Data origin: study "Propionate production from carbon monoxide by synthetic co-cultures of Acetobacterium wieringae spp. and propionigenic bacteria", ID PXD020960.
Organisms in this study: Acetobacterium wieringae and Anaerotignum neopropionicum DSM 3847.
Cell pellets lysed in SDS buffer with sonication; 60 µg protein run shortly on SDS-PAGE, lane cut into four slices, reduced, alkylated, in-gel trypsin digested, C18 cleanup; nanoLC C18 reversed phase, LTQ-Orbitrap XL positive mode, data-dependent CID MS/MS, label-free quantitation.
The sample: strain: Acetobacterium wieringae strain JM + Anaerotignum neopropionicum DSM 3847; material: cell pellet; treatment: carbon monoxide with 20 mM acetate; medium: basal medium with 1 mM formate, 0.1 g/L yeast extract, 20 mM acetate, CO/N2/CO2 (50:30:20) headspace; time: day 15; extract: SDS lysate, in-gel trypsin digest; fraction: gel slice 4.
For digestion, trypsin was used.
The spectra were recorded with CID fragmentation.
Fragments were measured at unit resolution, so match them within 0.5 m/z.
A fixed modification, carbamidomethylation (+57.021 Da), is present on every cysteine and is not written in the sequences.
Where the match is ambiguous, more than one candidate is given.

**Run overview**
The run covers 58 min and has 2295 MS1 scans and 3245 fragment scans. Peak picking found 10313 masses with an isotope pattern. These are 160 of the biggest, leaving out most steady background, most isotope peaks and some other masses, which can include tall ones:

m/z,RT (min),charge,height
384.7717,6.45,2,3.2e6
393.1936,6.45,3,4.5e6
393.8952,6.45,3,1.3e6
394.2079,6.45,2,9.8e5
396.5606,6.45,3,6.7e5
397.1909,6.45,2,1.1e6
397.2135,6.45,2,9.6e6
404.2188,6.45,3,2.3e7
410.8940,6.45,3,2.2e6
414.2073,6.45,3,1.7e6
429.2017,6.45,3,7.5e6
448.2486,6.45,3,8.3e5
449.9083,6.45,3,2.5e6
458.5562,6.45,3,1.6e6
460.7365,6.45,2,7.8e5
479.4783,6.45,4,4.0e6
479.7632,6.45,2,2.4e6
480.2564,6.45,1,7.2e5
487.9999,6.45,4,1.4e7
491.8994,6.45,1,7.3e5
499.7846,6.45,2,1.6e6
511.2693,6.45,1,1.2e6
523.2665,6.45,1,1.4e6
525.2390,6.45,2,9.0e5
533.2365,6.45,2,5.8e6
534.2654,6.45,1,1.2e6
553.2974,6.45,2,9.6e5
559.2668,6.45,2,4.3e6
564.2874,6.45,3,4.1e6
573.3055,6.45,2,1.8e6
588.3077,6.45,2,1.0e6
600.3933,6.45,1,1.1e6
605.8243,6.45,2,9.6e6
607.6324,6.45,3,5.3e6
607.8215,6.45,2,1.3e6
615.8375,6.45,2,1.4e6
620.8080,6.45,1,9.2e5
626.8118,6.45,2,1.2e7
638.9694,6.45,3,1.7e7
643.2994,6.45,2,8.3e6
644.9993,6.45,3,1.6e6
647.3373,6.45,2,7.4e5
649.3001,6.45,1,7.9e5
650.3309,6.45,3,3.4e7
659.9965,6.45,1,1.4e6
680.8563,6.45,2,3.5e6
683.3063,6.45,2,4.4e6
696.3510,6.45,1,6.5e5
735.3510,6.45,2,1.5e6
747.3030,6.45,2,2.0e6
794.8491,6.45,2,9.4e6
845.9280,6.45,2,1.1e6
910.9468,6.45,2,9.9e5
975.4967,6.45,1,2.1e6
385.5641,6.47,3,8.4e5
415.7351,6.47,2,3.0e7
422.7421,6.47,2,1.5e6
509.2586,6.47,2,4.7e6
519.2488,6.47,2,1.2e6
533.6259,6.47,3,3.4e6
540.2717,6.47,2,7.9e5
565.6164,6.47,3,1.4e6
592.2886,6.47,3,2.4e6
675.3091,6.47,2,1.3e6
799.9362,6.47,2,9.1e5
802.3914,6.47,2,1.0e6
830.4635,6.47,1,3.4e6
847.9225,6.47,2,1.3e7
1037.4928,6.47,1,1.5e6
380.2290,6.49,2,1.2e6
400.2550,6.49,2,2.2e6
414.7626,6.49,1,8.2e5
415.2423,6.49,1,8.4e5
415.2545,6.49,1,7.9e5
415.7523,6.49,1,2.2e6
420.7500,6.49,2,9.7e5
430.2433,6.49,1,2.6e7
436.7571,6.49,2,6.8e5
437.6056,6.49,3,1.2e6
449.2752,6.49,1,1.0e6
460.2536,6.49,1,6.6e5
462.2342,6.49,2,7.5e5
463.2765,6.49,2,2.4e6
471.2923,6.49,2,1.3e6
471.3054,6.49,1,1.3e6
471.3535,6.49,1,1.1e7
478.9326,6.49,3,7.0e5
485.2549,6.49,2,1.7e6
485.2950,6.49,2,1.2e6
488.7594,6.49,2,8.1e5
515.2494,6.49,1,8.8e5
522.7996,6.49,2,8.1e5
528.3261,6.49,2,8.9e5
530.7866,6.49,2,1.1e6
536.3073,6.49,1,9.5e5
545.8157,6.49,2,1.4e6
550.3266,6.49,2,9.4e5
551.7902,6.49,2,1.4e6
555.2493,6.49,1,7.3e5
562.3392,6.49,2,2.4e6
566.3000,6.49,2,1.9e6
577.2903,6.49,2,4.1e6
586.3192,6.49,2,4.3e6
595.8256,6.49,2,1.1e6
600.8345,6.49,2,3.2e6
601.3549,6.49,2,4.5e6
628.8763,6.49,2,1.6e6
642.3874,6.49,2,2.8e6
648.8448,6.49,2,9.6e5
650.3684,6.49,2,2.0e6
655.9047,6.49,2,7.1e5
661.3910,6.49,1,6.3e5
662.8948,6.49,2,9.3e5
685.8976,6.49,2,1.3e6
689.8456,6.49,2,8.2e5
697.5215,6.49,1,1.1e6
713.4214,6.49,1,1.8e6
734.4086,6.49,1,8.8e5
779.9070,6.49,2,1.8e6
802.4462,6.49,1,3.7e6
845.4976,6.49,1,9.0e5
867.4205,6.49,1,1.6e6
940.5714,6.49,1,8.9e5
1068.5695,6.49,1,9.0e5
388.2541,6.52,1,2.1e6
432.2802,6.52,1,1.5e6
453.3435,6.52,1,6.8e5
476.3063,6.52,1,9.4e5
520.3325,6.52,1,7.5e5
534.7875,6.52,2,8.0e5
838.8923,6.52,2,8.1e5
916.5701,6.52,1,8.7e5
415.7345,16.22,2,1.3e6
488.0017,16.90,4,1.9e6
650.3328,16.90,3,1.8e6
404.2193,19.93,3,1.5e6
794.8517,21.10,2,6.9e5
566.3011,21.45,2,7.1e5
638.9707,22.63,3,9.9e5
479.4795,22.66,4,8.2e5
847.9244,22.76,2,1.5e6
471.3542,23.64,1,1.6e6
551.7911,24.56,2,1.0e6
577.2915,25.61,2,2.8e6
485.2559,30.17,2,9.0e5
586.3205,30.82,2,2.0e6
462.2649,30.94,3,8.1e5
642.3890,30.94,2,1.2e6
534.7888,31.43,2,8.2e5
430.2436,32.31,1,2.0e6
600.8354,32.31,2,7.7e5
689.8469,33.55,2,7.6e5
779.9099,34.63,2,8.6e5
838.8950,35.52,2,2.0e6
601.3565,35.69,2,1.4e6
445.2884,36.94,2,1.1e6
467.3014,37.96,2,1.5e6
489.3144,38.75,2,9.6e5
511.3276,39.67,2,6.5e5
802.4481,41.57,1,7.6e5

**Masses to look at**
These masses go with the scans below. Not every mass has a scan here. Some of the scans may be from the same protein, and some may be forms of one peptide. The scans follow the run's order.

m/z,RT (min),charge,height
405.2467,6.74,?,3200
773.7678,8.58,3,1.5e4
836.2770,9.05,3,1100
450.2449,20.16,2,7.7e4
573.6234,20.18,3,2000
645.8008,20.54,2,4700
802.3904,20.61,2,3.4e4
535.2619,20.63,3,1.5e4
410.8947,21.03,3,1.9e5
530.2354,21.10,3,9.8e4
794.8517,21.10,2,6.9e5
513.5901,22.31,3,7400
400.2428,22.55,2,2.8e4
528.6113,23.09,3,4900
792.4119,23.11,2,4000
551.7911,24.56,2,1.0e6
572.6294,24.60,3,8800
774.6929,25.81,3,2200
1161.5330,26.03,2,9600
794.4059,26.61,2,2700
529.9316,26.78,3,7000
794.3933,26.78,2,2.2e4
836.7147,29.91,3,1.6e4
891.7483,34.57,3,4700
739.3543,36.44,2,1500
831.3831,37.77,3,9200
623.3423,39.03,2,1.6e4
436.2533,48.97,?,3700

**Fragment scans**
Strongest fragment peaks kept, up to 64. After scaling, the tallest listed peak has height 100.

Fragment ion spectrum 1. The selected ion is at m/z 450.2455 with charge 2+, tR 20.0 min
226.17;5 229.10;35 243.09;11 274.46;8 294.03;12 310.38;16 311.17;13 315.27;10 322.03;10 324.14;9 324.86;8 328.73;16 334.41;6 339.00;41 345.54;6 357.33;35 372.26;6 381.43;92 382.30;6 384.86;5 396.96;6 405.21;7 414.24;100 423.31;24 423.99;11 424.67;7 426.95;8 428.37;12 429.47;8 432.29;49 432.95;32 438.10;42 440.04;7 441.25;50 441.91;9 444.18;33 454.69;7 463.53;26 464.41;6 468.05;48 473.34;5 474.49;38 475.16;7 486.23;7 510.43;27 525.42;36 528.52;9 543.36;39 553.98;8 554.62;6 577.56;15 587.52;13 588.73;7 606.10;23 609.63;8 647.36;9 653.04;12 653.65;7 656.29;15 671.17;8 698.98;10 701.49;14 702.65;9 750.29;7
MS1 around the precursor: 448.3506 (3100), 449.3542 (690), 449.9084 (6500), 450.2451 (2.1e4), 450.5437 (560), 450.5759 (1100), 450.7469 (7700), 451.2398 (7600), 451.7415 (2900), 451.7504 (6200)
Top hit: ENLEGKPL (prob. 98%)
Protein: Flavodoxin (FXB42_15420, A0A5D0WIV0, Acetobacterium wieringae)
Explained peaks: y2 = 229.10; y4 = 414.24; y5 = 543.36; y6 = 656.29; y6^2 = 328.73; b4 = 486.23; b2-H2O = 226.17; b7-H2O = 750.29; y3 or b3 = 357.33; parent-H2O^2 = 441.25

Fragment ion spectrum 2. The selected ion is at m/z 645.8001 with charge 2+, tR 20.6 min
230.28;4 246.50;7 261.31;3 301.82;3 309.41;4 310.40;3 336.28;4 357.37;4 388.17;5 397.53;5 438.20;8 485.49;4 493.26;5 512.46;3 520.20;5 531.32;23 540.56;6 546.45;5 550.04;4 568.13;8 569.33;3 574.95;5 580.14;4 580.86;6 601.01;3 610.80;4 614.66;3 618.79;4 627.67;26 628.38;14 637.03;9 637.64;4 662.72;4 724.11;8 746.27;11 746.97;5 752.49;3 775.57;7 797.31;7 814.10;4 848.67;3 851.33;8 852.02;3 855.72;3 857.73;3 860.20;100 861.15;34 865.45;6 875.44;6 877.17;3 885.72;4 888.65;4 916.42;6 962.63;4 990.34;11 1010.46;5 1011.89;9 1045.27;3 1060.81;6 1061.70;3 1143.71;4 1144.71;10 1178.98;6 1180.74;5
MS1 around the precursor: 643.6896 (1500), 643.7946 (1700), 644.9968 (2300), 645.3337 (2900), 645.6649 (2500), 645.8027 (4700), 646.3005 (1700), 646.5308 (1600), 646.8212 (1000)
Top hit: NDADSIYHEVK (prob. 75%)
Protein: Small ribosomal subunit protein uS5 (rpsE, A0A136WDA7, Anaerotignum neopropionicum), if the peptide is right
Explained peaks: y4 = 512.46; y7 = 875.44; y7^2 = 438.20; y8 = 990.34; y9^2 = 531.32; b2 = 230.28; b8 = 916.42; b10 = 1144.71; a4 = 388.17; parent-H2O^2 = 637.03

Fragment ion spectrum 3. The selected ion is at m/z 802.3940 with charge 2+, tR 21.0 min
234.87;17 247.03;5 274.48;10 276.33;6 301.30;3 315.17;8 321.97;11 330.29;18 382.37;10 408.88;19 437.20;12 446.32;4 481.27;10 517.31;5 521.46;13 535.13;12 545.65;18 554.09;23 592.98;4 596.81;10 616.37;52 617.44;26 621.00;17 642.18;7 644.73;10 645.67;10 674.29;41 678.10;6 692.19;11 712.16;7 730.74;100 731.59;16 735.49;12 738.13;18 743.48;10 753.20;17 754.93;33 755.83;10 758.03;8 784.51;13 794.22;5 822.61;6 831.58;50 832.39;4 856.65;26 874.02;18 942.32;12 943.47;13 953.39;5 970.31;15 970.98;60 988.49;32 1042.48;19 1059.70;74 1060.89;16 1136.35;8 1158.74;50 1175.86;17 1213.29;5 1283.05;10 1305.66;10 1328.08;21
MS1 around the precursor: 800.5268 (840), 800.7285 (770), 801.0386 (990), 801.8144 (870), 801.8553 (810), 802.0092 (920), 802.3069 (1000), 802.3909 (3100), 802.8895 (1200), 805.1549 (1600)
Top hit: VAQM(ox)VDITNPQDTR (prob. 99%)
Protein: 3-aminobutyryl-CoA ammonia lyase (kal_1, A0A136WGP9, Anaerotignum neopropionicum)
Explained peaks: y2 = 276.33; y5 = 616.37; y6 = 730.74; y7 = 831.58; y9 = 1059.70; y10 = 1158.74; y11 = 1305.66; y13^2 = 753.20; b4 = 446.32; b5 = 545.65; b9 = 988.49; b8-H2O = 856.65; a5 = 517.31; y5 isotope = 617.44; y6 isotope = 731.59; y7 isotope = 832.39; y9 isotope = 1060.89

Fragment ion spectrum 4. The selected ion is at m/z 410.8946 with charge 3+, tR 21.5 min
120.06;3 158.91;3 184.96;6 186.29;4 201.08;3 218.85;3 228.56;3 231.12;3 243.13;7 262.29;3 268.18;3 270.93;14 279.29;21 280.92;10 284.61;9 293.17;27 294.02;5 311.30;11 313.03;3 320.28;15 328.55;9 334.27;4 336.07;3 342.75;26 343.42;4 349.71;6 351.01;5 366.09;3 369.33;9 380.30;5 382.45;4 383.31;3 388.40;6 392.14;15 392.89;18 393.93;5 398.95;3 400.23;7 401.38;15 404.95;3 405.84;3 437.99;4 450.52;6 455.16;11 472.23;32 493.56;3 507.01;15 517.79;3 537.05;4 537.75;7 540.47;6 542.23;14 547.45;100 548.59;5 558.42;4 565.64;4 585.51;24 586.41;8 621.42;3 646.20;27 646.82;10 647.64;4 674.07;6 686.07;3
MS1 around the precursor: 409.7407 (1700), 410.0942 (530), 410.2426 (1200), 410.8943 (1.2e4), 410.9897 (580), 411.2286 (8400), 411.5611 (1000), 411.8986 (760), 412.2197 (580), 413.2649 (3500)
Top hit: KTGANLVDDGLK (prob. 90%)
Protein: Flavodoxin (FXB42_15420, A0A5D0WIV0, Acetobacterium wieringae)
Explained peaks: y5 = 547.45; b5 = 472.23; b6 = 585.51; b6^2 = 293.17; b7^2 = 342.75; y5 isotope = 548.59; b6 isotope = 586.41

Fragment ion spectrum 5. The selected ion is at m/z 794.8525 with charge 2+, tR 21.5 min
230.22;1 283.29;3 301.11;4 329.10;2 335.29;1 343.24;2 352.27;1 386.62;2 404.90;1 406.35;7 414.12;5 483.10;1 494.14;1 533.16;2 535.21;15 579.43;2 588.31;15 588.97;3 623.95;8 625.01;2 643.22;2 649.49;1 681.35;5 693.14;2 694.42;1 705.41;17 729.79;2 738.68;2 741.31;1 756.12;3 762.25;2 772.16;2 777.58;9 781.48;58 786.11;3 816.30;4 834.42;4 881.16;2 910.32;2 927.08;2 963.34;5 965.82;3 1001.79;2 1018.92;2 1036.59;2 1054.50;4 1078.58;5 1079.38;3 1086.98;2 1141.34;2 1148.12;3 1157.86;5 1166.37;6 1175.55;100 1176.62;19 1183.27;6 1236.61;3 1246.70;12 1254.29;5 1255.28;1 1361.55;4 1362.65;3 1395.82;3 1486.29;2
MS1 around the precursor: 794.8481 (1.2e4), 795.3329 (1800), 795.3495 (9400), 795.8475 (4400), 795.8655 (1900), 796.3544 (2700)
Top hit: INDAPDEEGLEACR (prob. 99%)
Protein: Flavodoxin (FXB42_15420, A0A5D0WIV0, Acetobacterium wieringae)
Explained peaks: y3 = 406.35; y4 = 535.21; y6 = 705.41; y7 = 834.42; y8 = 963.34; y9 = 1078.58; y10 = 1175.55; y10^2 = 588.31; y11 = 1246.70; y11^2 = 623.95; y12 = 1361.55; y12^2 = 681.35; b3 = 343.24; b4 = 414.12; b10 = 1054.50; y7-H2O = 816.30; b10-H2O = 1036.59; b11-NH3 = 1166.37; b12-H2O = 1236.61; parent-H2O^2 = 786.11; y9 isotope = 1079.38; y10 isotope = 1176.62; y12 isotope = 1362.65

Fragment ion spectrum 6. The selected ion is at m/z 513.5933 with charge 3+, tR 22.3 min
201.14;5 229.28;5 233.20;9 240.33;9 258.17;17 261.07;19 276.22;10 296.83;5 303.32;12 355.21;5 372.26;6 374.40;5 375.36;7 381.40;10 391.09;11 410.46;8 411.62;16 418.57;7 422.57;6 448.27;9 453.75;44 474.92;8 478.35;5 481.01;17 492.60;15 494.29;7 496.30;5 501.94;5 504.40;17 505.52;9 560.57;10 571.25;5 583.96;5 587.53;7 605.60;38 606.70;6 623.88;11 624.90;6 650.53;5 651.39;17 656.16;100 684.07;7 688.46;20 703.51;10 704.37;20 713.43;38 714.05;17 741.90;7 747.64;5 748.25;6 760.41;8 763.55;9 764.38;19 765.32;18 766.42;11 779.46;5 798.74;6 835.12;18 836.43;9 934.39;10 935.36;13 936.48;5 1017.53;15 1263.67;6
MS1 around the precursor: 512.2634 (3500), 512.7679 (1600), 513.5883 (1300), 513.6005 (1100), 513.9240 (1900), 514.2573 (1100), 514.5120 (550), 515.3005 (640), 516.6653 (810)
Top hit: IDYKEEGVTIDEK (prob. 99%)
Protein: Thiamine-binding protein (ACWI_06600, A0A1F2PMD7, Acetobacterium wieringae)
Explained peaks: y2 = 276.22; y3 = 391.09; y4 = 504.40; y5 = 605.60; y5^2 = 303.32; y6 = 704.37; y7^2 = 381.40; y11^2 = 656.16; y12^2 = 713.43; b2 = 229.28; b4^2 = 261.07; b8 = 934.39; b11 = 1263.67; y2-H2O = 258.17; y7-H2O^2 = 372.26; b6-H2O = 760.41; b9-H2O = 1017.53; a2 = 201.14; y5 isotope = 606.70

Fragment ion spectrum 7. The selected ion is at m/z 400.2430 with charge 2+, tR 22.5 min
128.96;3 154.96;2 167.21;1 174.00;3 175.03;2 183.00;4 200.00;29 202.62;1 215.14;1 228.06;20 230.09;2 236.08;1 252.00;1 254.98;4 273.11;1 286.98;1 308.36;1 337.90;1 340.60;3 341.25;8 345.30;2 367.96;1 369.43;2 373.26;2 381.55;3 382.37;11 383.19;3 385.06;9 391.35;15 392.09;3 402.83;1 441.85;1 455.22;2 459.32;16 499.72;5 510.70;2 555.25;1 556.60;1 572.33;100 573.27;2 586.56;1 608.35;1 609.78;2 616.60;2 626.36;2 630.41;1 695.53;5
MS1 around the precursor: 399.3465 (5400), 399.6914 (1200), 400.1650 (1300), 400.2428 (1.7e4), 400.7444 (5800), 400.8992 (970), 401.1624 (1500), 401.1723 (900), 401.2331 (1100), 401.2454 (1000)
Top hit: NIINVAR (prob. 90%)
Protein: Small ribosomal subunit protein uS5 (rpsE, A0A136WDA7, Anaerotignum neopropionicum)
Explained peaks: y3 = 345.30; y4 = 459.32; y4^2 = 230.09; y5 = 572.33; b2 = 228.06; b3 = 341.25; b4 = 455.22; a2 = 200.00; parent-H2O^2 = 391.35; y5 isotope = 573.27

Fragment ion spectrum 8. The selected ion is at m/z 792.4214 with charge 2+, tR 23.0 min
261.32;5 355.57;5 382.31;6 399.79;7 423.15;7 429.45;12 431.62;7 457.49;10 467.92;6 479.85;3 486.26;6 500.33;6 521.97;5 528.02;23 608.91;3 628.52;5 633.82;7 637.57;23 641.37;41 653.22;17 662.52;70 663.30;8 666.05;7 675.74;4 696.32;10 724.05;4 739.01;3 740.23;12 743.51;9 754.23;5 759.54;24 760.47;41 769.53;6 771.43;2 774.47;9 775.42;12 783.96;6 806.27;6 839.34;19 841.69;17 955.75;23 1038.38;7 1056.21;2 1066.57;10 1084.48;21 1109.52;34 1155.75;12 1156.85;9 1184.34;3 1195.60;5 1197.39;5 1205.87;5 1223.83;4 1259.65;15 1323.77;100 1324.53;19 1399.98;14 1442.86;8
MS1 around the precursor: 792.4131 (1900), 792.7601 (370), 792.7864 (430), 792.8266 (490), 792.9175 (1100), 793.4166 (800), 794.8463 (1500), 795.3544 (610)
Top hit: LM(ox)PAAEGTGVIAGGPAR (prob. 99%)
Protein: Small ribosomal subunit protein uS5 (rpsE, A0A136WDA7, Anaerotignum neopropionicum)
Explained peaks: y5 = 457.49; y7 = 641.37; y8 = 740.23; y11 = 955.75; y12 = 1084.48; y13 = 1155.75; y15 = 1323.77; y15^2 = 662.52; b2 = 261.32; b4 = 429.45; b5 = 500.33; y4-H2O = 382.31; y12-H2O = 1066.57; b8-H2O = 769.53; b12-H2O = 1109.52; b14-H2O = 1223.83; y13 isotope = 1156.85

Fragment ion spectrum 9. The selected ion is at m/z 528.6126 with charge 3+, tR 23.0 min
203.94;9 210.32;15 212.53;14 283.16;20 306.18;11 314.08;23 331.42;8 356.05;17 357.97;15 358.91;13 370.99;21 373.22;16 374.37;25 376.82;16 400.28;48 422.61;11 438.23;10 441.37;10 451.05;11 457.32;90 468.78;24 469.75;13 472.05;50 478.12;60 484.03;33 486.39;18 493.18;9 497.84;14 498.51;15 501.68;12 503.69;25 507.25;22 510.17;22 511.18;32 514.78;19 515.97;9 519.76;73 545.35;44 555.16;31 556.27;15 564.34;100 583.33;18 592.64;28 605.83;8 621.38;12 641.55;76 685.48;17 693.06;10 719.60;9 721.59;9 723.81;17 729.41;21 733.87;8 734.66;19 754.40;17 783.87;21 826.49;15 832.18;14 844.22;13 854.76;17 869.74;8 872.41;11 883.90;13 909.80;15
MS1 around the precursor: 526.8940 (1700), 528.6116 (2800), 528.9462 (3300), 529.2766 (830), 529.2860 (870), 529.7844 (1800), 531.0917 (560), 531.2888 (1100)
Top hit: LM(ox)PAAEGTGVIAGGPAR (prob. 75%)
Protein: Small ribosomal subunit protein uS5 (rpsE, A0A136WDA7, Anaerotignum neopropionicum), if the peptide is right
Explained peaks: y4 = 400.28; y5 = 457.32; y7 = 641.55; y8^2 = 370.99; y11^2 = 478.12; b10^2 = 472.05; b12^2 = 564.34; b14^2 = 621.38; b11-H2O^2 = 519.76

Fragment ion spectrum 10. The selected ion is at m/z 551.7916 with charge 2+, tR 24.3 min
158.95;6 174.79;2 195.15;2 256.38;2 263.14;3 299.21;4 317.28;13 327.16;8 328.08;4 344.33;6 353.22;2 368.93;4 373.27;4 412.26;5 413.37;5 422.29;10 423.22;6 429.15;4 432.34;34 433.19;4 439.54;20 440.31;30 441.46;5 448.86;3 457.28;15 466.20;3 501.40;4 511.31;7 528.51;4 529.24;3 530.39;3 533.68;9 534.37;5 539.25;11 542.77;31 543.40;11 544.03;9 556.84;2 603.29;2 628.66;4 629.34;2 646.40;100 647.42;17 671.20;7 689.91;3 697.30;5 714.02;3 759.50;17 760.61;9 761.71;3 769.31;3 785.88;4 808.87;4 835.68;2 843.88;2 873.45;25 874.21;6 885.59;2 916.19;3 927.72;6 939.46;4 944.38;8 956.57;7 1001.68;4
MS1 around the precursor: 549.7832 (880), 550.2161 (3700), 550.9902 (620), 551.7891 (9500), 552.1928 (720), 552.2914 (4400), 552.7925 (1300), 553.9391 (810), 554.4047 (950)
Top hit: TGANLVDDGLK (prob. 99%)
Protein: Flavodoxin (FXB42_15420, A0A5D0WIV0, Acetobacterium wieringae)
Explained peaks: y3 = 317.28; y4 = 432.34; y6 = 646.40; y7 = 759.50; y8 = 873.45; y9 = 944.38; y10 = 1001.68; b4 = 344.33; b5 = 457.28; b10 = 956.57; y3-H2O = 299.21; y5-H2O = 529.24; y6-NH3 = 629.34; b4-NH3 = 327.16; b5-NH3 = 440.31; b6-NH3 = 539.25; b8-NH3 = 769.31; b10-NH3 = 939.46; parent-H2O^2 = 542.77; y4 isotope = 433.19; b5-NH3 isotope = 441.46; y6 isotope = 647.42; y7 isotope = 760.61

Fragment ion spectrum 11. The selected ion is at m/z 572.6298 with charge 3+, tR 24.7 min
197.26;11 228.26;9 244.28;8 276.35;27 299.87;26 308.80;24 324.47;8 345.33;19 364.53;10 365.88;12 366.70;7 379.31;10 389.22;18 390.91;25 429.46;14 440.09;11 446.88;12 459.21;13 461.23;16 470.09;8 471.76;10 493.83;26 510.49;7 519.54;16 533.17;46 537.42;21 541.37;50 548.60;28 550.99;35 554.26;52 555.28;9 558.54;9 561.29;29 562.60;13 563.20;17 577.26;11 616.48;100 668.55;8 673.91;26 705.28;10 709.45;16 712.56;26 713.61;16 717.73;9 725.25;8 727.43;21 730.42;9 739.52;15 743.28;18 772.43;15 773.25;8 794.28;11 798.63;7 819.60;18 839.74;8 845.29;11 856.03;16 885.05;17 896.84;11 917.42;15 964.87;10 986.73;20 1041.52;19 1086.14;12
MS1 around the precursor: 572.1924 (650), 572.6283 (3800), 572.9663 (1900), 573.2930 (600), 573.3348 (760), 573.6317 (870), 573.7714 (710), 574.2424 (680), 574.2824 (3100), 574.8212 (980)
Against scan 3, this peptide measures about 112.09 Da heavier. The peaks in common include scan 3's y2, y5 and y6. Moved by the same mass: scan 3's b4 to 558.54 (b5 here).
Top hit: KVAQMVDITNPQDTR (prob. 99%)
Protein: 3-aminobutyryl-CoA ammonia lyase (kal_1, A0A136WGP9, Anaerotignum neopropionicum)
Explained peaks: y2 = 276.35; y4 = 519.54; y5 = 616.48; y6 = 730.42; y6^2 = 365.88; y12^2 = 709.45; b2 = 228.26; b5 = 558.54; b7 = 772.43; b9 = 986.73; b9^2 = 493.83; b10^2 = 550.99; b5-NH3 = 541.37; b7 isotope = 773.25

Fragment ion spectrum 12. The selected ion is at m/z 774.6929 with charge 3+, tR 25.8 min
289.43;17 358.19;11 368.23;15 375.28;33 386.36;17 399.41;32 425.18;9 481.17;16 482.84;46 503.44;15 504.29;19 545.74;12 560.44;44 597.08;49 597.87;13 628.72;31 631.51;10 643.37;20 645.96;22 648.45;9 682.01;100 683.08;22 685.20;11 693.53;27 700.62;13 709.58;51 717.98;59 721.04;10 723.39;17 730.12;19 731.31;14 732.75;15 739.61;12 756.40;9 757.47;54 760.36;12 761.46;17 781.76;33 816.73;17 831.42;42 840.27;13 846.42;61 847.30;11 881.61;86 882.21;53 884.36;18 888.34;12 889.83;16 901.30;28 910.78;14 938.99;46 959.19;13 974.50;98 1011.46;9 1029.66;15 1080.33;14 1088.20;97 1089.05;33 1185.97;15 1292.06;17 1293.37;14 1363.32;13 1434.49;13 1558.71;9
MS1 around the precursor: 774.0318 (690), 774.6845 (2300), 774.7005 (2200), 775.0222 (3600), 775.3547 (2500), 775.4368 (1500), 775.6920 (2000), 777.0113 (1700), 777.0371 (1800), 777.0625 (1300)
Top hit: SGTGNTQEM(ox)AEAVAAGAEAGGAEVK (prob. 99%)
Protein: Flavodoxin (FXB42_15420, A0A5D0WIV0, Acetobacterium wieringae)
Explained peaks: y3 = 375.28; y5 = 503.44; y6 = 560.44; y7 = 631.51; y8 = 760.36; y9 = 831.42; y10 = 888.34; b12^2 = 597.08; b15 = 1434.49; b15^2 = 717.98; b17^2 = 781.76; b18^2 = 846.42; b19^2 = 881.61; b20^2 = 910.78; b21^2 = 938.99; b22^2 = 974.50; b24^2 = 1088.20; y3-NH3 = 358.19

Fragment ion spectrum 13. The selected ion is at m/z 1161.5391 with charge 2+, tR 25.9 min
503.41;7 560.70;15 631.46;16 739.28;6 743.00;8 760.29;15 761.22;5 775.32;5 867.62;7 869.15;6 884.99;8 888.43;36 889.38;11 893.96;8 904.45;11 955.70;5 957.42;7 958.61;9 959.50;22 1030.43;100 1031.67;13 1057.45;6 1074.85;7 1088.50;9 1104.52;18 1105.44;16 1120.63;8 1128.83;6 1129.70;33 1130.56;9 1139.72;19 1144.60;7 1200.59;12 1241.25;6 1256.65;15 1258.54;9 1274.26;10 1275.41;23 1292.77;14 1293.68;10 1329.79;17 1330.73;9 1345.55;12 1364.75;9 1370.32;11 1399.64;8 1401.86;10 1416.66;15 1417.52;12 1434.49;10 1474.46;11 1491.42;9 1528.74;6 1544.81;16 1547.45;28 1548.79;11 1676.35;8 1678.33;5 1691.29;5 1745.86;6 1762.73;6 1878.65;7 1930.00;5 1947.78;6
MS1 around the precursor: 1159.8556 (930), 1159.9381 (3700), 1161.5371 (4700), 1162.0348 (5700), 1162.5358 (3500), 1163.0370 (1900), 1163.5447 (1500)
The same neutral mass as scan 12, at another charge and at about the same time. Shared peaks include that scan's b15, y5, y7, y8 and y10.
Top hit: SGTGNTQEM(ox)AEAVAAGAEAGGAEVK (prob. 99%)
Protein: Flavodoxin (FXB42_15420, A0A5D0WIV0, Acetobacterium wieringae)
Explained peaks: y5 = 503.41; y7 = 631.46; y8 = 760.29; y10 = 888.43; y11 = 959.50; y12 = 1030.43; y13 = 1129.70; y14 = 1200.59; y15 = 1329.79; b8 = 775.32; b13 = 1292.77; b15 = 1434.49; b16 = 1491.42; b19 = 1762.73; b22 = 1947.78; y19-H2O^2 = 893.96; b9-H2O = 904.45; b11-H2O = 1104.52; b13-NH3 = 1275.41; b14-H2O = 1345.55; b15-H2O = 1416.66; b17-H2O = 1544.81; b19-NH3 = 1745.86; b22-H2O = 1930.00; y8 isotope = 761.22; y10 isotope = 889.38; y13 isotope = 1130.56; b13 isotope = 1293.68; y15 isotope = 1330.73; b15-H2O isotope = 1417.52

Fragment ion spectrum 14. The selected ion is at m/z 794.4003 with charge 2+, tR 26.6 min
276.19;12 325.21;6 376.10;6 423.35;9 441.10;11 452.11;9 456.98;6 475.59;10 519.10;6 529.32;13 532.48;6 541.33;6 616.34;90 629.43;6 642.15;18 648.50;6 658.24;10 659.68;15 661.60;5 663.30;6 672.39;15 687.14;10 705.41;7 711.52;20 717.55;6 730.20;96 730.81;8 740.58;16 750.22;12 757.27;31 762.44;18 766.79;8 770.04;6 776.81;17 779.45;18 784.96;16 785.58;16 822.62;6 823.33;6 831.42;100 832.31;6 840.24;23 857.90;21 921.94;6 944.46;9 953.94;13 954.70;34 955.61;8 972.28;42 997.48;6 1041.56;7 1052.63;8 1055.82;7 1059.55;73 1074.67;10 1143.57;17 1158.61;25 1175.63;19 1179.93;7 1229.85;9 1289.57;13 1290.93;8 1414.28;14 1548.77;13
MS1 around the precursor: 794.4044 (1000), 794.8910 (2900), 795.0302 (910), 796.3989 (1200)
Compared with scan 3, the neutral mass is about 15.99 Da lighter. The peaks in common include scan 3's y2, y5, y7, y9 and y10. Shifted by that mass: scan 3's b5 to 529.32, y11 to 1289.57.
Top hit: VAQMVDITNPQDTR (prob. 99%)
Protein: 3-aminobutyryl-CoA ammonia lyase (kal_1, A0A136WGP9, Anaerotignum neopropionicum)
Explained peaks: y2 = 276.19; y5 = 616.34; y6 = 730.20; y7 = 831.42; y8 = 944.46; y9 = 1059.55; y10 = 1158.61; y11 = 1289.57; b5 = 529.32; b7 = 757.27; b10-NH3 = 1052.63; parent-H2O^2 = 785.58; y7 isotope = 832.31

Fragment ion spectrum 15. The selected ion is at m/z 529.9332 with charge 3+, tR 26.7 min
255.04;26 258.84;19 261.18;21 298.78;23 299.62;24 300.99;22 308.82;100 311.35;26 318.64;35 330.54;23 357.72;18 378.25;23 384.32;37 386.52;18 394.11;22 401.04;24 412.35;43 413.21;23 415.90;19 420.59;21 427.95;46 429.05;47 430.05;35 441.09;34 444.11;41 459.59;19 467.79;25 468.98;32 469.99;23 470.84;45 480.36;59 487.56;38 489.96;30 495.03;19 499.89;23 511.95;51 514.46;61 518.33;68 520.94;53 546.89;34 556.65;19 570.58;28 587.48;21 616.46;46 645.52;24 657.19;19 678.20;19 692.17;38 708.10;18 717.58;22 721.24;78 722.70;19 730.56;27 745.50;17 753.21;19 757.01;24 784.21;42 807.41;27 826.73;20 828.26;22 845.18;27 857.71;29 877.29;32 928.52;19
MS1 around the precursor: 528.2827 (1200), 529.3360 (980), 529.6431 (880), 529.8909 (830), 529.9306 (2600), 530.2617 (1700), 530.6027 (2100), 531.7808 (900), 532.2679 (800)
Top hit: VAQMVDITNPQDTR (prob. 85%)
Protein: 3-aminobutyryl-CoA ammonia lyase (kal_1, A0A136WGP9, Anaerotignum neopropionicum)
Explained peaks: y5 = 616.46; y5^2 = 308.82; y11^2 = 645.52; b12^2 = 657.19

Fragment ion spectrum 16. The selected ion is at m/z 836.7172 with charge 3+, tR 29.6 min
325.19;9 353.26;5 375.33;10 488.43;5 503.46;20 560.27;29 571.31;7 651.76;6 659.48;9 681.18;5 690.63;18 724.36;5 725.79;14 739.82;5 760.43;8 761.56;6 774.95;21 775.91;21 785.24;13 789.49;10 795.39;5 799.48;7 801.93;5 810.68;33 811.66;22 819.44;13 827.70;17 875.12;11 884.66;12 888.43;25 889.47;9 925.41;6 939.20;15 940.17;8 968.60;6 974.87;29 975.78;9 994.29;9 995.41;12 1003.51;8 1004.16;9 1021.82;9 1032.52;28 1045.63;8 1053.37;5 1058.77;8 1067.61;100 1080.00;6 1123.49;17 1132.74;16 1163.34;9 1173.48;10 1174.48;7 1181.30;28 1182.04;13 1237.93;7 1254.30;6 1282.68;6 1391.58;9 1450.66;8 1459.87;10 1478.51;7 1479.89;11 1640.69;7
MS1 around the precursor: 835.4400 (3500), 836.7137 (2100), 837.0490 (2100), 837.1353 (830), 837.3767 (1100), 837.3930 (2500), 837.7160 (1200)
Relative to scan 13, the neutral mass is about 186.07 Da heavier. Recurring here: scan 13's y5, y8 and y10. Shifted by that mass: that scan's b13 to 1478.51 (b14 here).
Top hit: WSGTGNTQEM(ox)AEAVAAGAEAGGAEVK (prob. 55%)
Protein: Flavodoxin (FXB42_15420, A0A5D0WIV0, Acetobacterium wieringae), if the peptide is right
Explained peaks: y3 = 375.33; y5 = 503.46; y6 = 560.27; y8 = 760.43; y10 = 888.43; b13^2 = 690.63; b14 = 1478.51; b14^2 = 739.82; b16^2 = 810.68; b18^2 = 875.12; b19^2 = 939.20; b20^2 = 974.87; b21^2 = 1003.51; b23^2 = 1067.61; b13-H2O^2 = 681.18; b16-H2O^2 = 801.93; y10 isotope = 889.47

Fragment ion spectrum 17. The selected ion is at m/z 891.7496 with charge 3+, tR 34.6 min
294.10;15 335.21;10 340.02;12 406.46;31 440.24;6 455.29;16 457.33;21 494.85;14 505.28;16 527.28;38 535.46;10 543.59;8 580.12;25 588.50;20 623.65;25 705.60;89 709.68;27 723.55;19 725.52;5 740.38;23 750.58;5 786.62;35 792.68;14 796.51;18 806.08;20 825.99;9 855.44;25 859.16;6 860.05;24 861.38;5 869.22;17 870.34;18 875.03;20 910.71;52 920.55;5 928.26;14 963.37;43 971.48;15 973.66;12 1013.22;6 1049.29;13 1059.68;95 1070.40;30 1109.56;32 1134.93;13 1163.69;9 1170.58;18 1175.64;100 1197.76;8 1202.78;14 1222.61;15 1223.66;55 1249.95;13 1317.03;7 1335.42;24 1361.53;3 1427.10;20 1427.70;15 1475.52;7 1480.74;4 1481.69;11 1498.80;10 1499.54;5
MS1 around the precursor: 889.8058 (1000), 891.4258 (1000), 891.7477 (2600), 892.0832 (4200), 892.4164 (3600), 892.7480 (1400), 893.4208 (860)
Against scan 5, this peptide measures about 1084.54 Da heavier. Recurring here: that scan's y3, y4, y6, y8, y10, y10^2 and y12. Moved by the same mass: scan 5's b3 to 1427.70 (b14 here), b4 to 1498.80 (b15 here).
Top hit: TGANLVDDGLKIN(deam)DAPDEEGLEACR (prob. 85%)
Protein: Flavodoxin (FXB42_15420, A0A5D0WIV0, Acetobacterium wieringae)
Explained peaks: y2 = 335.21; y3 = 406.46; y4 = 535.46; y6 = 705.60; y8 = 963.37; y10 = 1175.64; y10^2 = 588.50; y12 = 1361.53; y19^2 = 1059.68; y22^2 = 1222.61; b5 = 457.33; b8 = 786.62; b12 = 1197.76; b14 = 1427.70; b15 = 1498.80; b18^2 = 920.55; b21^2 = 1070.40; b22^2 = 1134.93; b5-NH3 = 440.24

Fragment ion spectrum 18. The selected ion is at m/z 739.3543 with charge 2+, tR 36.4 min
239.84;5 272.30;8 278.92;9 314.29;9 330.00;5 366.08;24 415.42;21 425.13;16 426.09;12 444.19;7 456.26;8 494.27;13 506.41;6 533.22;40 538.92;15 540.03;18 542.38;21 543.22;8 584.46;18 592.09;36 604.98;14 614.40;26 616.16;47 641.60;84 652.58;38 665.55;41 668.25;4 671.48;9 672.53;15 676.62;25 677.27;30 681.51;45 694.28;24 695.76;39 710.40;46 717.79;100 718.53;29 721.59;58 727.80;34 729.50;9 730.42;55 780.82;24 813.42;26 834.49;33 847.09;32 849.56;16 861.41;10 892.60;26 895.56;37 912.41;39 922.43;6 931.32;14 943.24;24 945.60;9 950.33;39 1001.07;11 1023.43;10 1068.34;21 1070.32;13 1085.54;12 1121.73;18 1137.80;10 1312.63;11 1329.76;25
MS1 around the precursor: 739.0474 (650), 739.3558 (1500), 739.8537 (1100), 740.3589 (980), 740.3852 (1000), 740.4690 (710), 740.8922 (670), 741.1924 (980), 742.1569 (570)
Top hit: IVNQWGDVGTELM(ox) (prob. 98%)
Protein: 3-aminobutyryl-CoA ammonia lyase (kal_1, A0A136WGP9, Anaerotignum neopropionicum)
Explained peaks: y6 = 665.55; y9 = 1023.43; b5 = 641.60; b7 = 813.42; b8 = 912.41; b12 = 1312.63; parent-H2O^2 = 730.42

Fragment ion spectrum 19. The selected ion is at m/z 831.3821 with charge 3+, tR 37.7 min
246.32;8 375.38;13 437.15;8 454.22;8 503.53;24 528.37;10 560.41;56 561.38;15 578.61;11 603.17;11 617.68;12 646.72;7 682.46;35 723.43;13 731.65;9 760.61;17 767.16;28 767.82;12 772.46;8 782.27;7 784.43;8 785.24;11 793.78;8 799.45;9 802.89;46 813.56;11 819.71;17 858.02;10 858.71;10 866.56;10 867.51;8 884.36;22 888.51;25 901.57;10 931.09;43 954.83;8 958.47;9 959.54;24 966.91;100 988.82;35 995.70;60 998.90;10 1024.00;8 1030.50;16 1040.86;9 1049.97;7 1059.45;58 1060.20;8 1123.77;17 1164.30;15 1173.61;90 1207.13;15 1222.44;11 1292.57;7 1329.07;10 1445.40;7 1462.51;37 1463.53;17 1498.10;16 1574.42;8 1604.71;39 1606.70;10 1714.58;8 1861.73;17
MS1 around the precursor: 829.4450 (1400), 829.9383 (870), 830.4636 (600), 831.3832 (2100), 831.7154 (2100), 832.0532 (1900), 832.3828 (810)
Compared with scan 13, the neutral mass is about 170.06 Da heavier. Recurring here: that scan's y5, y8, y10, y11 and y12. Shifted by that mass: that scan's b13 to 1462.51 (b14 here), b15 to 1604.71 (b16 here).
Top hit: WSGTGNTQEMAEAVAAGAEAGGAEVK (prob. 90%)
Protein: Flavodoxin (FXB42_15420, A0A5D0WIV0, Acetobacterium wieringae)
Explained peaks: y2 = 246.32; y3 = 375.38; y5 = 503.53; y6 = 560.41; y8 = 760.61; y10 = 888.51; y11 = 959.54; y12 = 1030.50; b6 = 603.17; b12 = 1292.57; b12^2 = 646.72; b13^2 = 682.46; b14 = 1462.51; b15^2 = 767.82; b16 = 1604.71; b16^2 = 802.89; b19 = 1861.73; b19^2 = 931.09; b20^2 = 966.91; b21^2 = 995.70; b22^2 = 1024.00; b23^2 = 1059.45; b25^2 = 1173.61; y9-H2O = 813.56; b18-H2O^2 = 858.02; y6 isotope = 561.38; b14 isotope = 1463.53

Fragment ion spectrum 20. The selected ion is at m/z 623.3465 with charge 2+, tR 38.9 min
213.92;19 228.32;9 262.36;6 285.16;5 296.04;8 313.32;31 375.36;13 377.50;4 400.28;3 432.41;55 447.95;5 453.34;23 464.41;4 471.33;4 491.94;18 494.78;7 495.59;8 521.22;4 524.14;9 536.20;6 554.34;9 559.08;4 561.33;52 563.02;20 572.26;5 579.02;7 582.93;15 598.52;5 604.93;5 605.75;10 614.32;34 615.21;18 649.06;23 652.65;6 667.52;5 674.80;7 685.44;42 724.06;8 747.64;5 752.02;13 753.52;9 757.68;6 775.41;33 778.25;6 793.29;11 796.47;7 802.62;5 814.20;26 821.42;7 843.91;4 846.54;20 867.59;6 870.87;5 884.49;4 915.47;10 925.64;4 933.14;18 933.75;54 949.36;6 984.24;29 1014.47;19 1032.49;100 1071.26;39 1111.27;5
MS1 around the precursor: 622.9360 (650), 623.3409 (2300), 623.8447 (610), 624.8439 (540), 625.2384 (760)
Top hit: NVVSATIEGLSR (prob. 99%)
Protein: Small ribosomal subunit protein uS5 (rpsE, A0A136WDA7, Anaerotignum neopropionicum)
Explained peaks: y2 = 262.36; y3 = 375.36; y4 = 432.41; y5 = 561.33; y7 = 775.41; y8 = 846.54; y9 = 933.75; y10 = 1032.49; b2 = 213.92; b3 = 313.32; b4 = 400.28; b5 = 471.33; b6 = 572.26; b7 = 685.44; b8 = 814.20; y9-H2O = 915.47; y10-H2O = 1014.47; b3-NH3 = 296.04; b5-H2O = 453.34; b6-H2O = 554.34; b7-H2O = 667.52; b8-H2O = 796.47; a3 = 285.16; parent-H2O^2 = 614.32

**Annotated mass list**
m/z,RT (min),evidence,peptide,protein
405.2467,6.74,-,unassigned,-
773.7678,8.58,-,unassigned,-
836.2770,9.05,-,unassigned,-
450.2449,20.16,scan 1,ENLEGKPL,Flavodoxin (A0A5D0WIV0)
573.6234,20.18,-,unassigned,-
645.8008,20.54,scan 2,NDADSIYHEVK (uncertain),"rpsE, if the peptide is right"
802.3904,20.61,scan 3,VAQM(ox)VDITNPQDTR,3-aminobutyryl-CoA ammonia lyase (A0A136WGP9)
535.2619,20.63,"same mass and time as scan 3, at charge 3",VAQM(ox)VDITNPQDTR,3-aminobutyryl-CoA ammonia lyase (A0A136WGP9)
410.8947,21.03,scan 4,KTGANLVDDGLK,Flavodoxin (A0A5D0WIV0)
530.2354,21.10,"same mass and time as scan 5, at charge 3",INDAPDEEGLEACR,Flavodoxin (A0A5D0WIV0)
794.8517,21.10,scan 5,INDAPDEEGLEACR,Flavodoxin (A0A5D0WIV0)
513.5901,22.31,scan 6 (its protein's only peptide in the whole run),IDYKEEGVTIDEK,Thiamine-binding protein (A0A1F2PMD7) (rests on one peptide)
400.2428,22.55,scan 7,NIINVAR,rpsE
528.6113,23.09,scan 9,LM(ox)PAAEGTGVIAGGPAR (uncertain),"rpsE, if the peptide is right"
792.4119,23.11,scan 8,LM(ox)PAAEGTGVIAGGPAR,rpsE
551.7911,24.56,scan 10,TGANLVDDGLK,Flavodoxin (A0A5D0WIV0)
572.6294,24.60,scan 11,KVAQMVDITNPQDTR,3-aminobutyryl-CoA ammonia lyase (A0A136WGP9)
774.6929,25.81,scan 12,SGTGNTQEM(ox)AEAVAAGAEAGGAEVK,Flavodoxin (A0A5D0WIV0)
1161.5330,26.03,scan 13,SGTGNTQEM(ox)AEAVAAGAEAGGAEVK,Flavodoxin (A0A5D0WIV0)
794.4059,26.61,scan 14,VAQMVDITNPQDTR,3-aminobutyryl-CoA ammonia lyase (A0A136WGP9)
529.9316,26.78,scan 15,VAQMVDITNPQDTR,3-aminobutyryl-CoA ammonia lyase (A0A136WGP9)
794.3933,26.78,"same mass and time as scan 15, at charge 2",VAQMVDITNPQDTR,3-aminobutyryl-CoA ammonia lyase (A0A136WGP9)
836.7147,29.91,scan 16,WSGTGNTQEM(ox)AEAVAAGAEAGGAEVK (uncertain),"Flavodoxin (A0A5D0WIV0), if the peptide is right"
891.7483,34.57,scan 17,TGANLVDDGLKIN(deam)DAPDEEGLEACR,Flavodoxin (A0A5D0WIV0)
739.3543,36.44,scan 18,IVNQWGDVGTELM(ox),3-aminobutyryl-CoA ammonia lyase (A0A136WGP9)
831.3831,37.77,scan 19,WSGTGNTQEMAEAVAAGAEAGGAEVK,Flavodoxin (A0A5D0WIV0)
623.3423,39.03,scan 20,NVVSATIEGLSR,rpsE
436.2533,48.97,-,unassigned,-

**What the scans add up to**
- Scans 1, 4, 5, 10, 12, 13, 17 and 19: 7 peptides of Flavodoxin (FXB42_15420, A0A5D0WIV0, Acetobacterium wieringae). These scans cover residues 9-34, 79-86 and 109-134 of its 145 residues. Scan 16 may belong here too.
- Scans 3, 11, 14, 15 and 18: 3 peptides of 3-aminobutyryl-CoA ammonia lyase (kal_1, A0A136WGP9, Anaerotignum neopropionicum). These scans cover residues 29-41 and 91-105 of its 144 residues.
- Scans 7, 8 and 20: 3 peptides of Small ribosomal subunit protein uS5 (rpsE, A0A136WDA7, Anaerotignum neopropionicum). These scans cover residues 70-76, 97-113 and 136-147 of its 167 residues. Scans 2 and 9 may belong here too.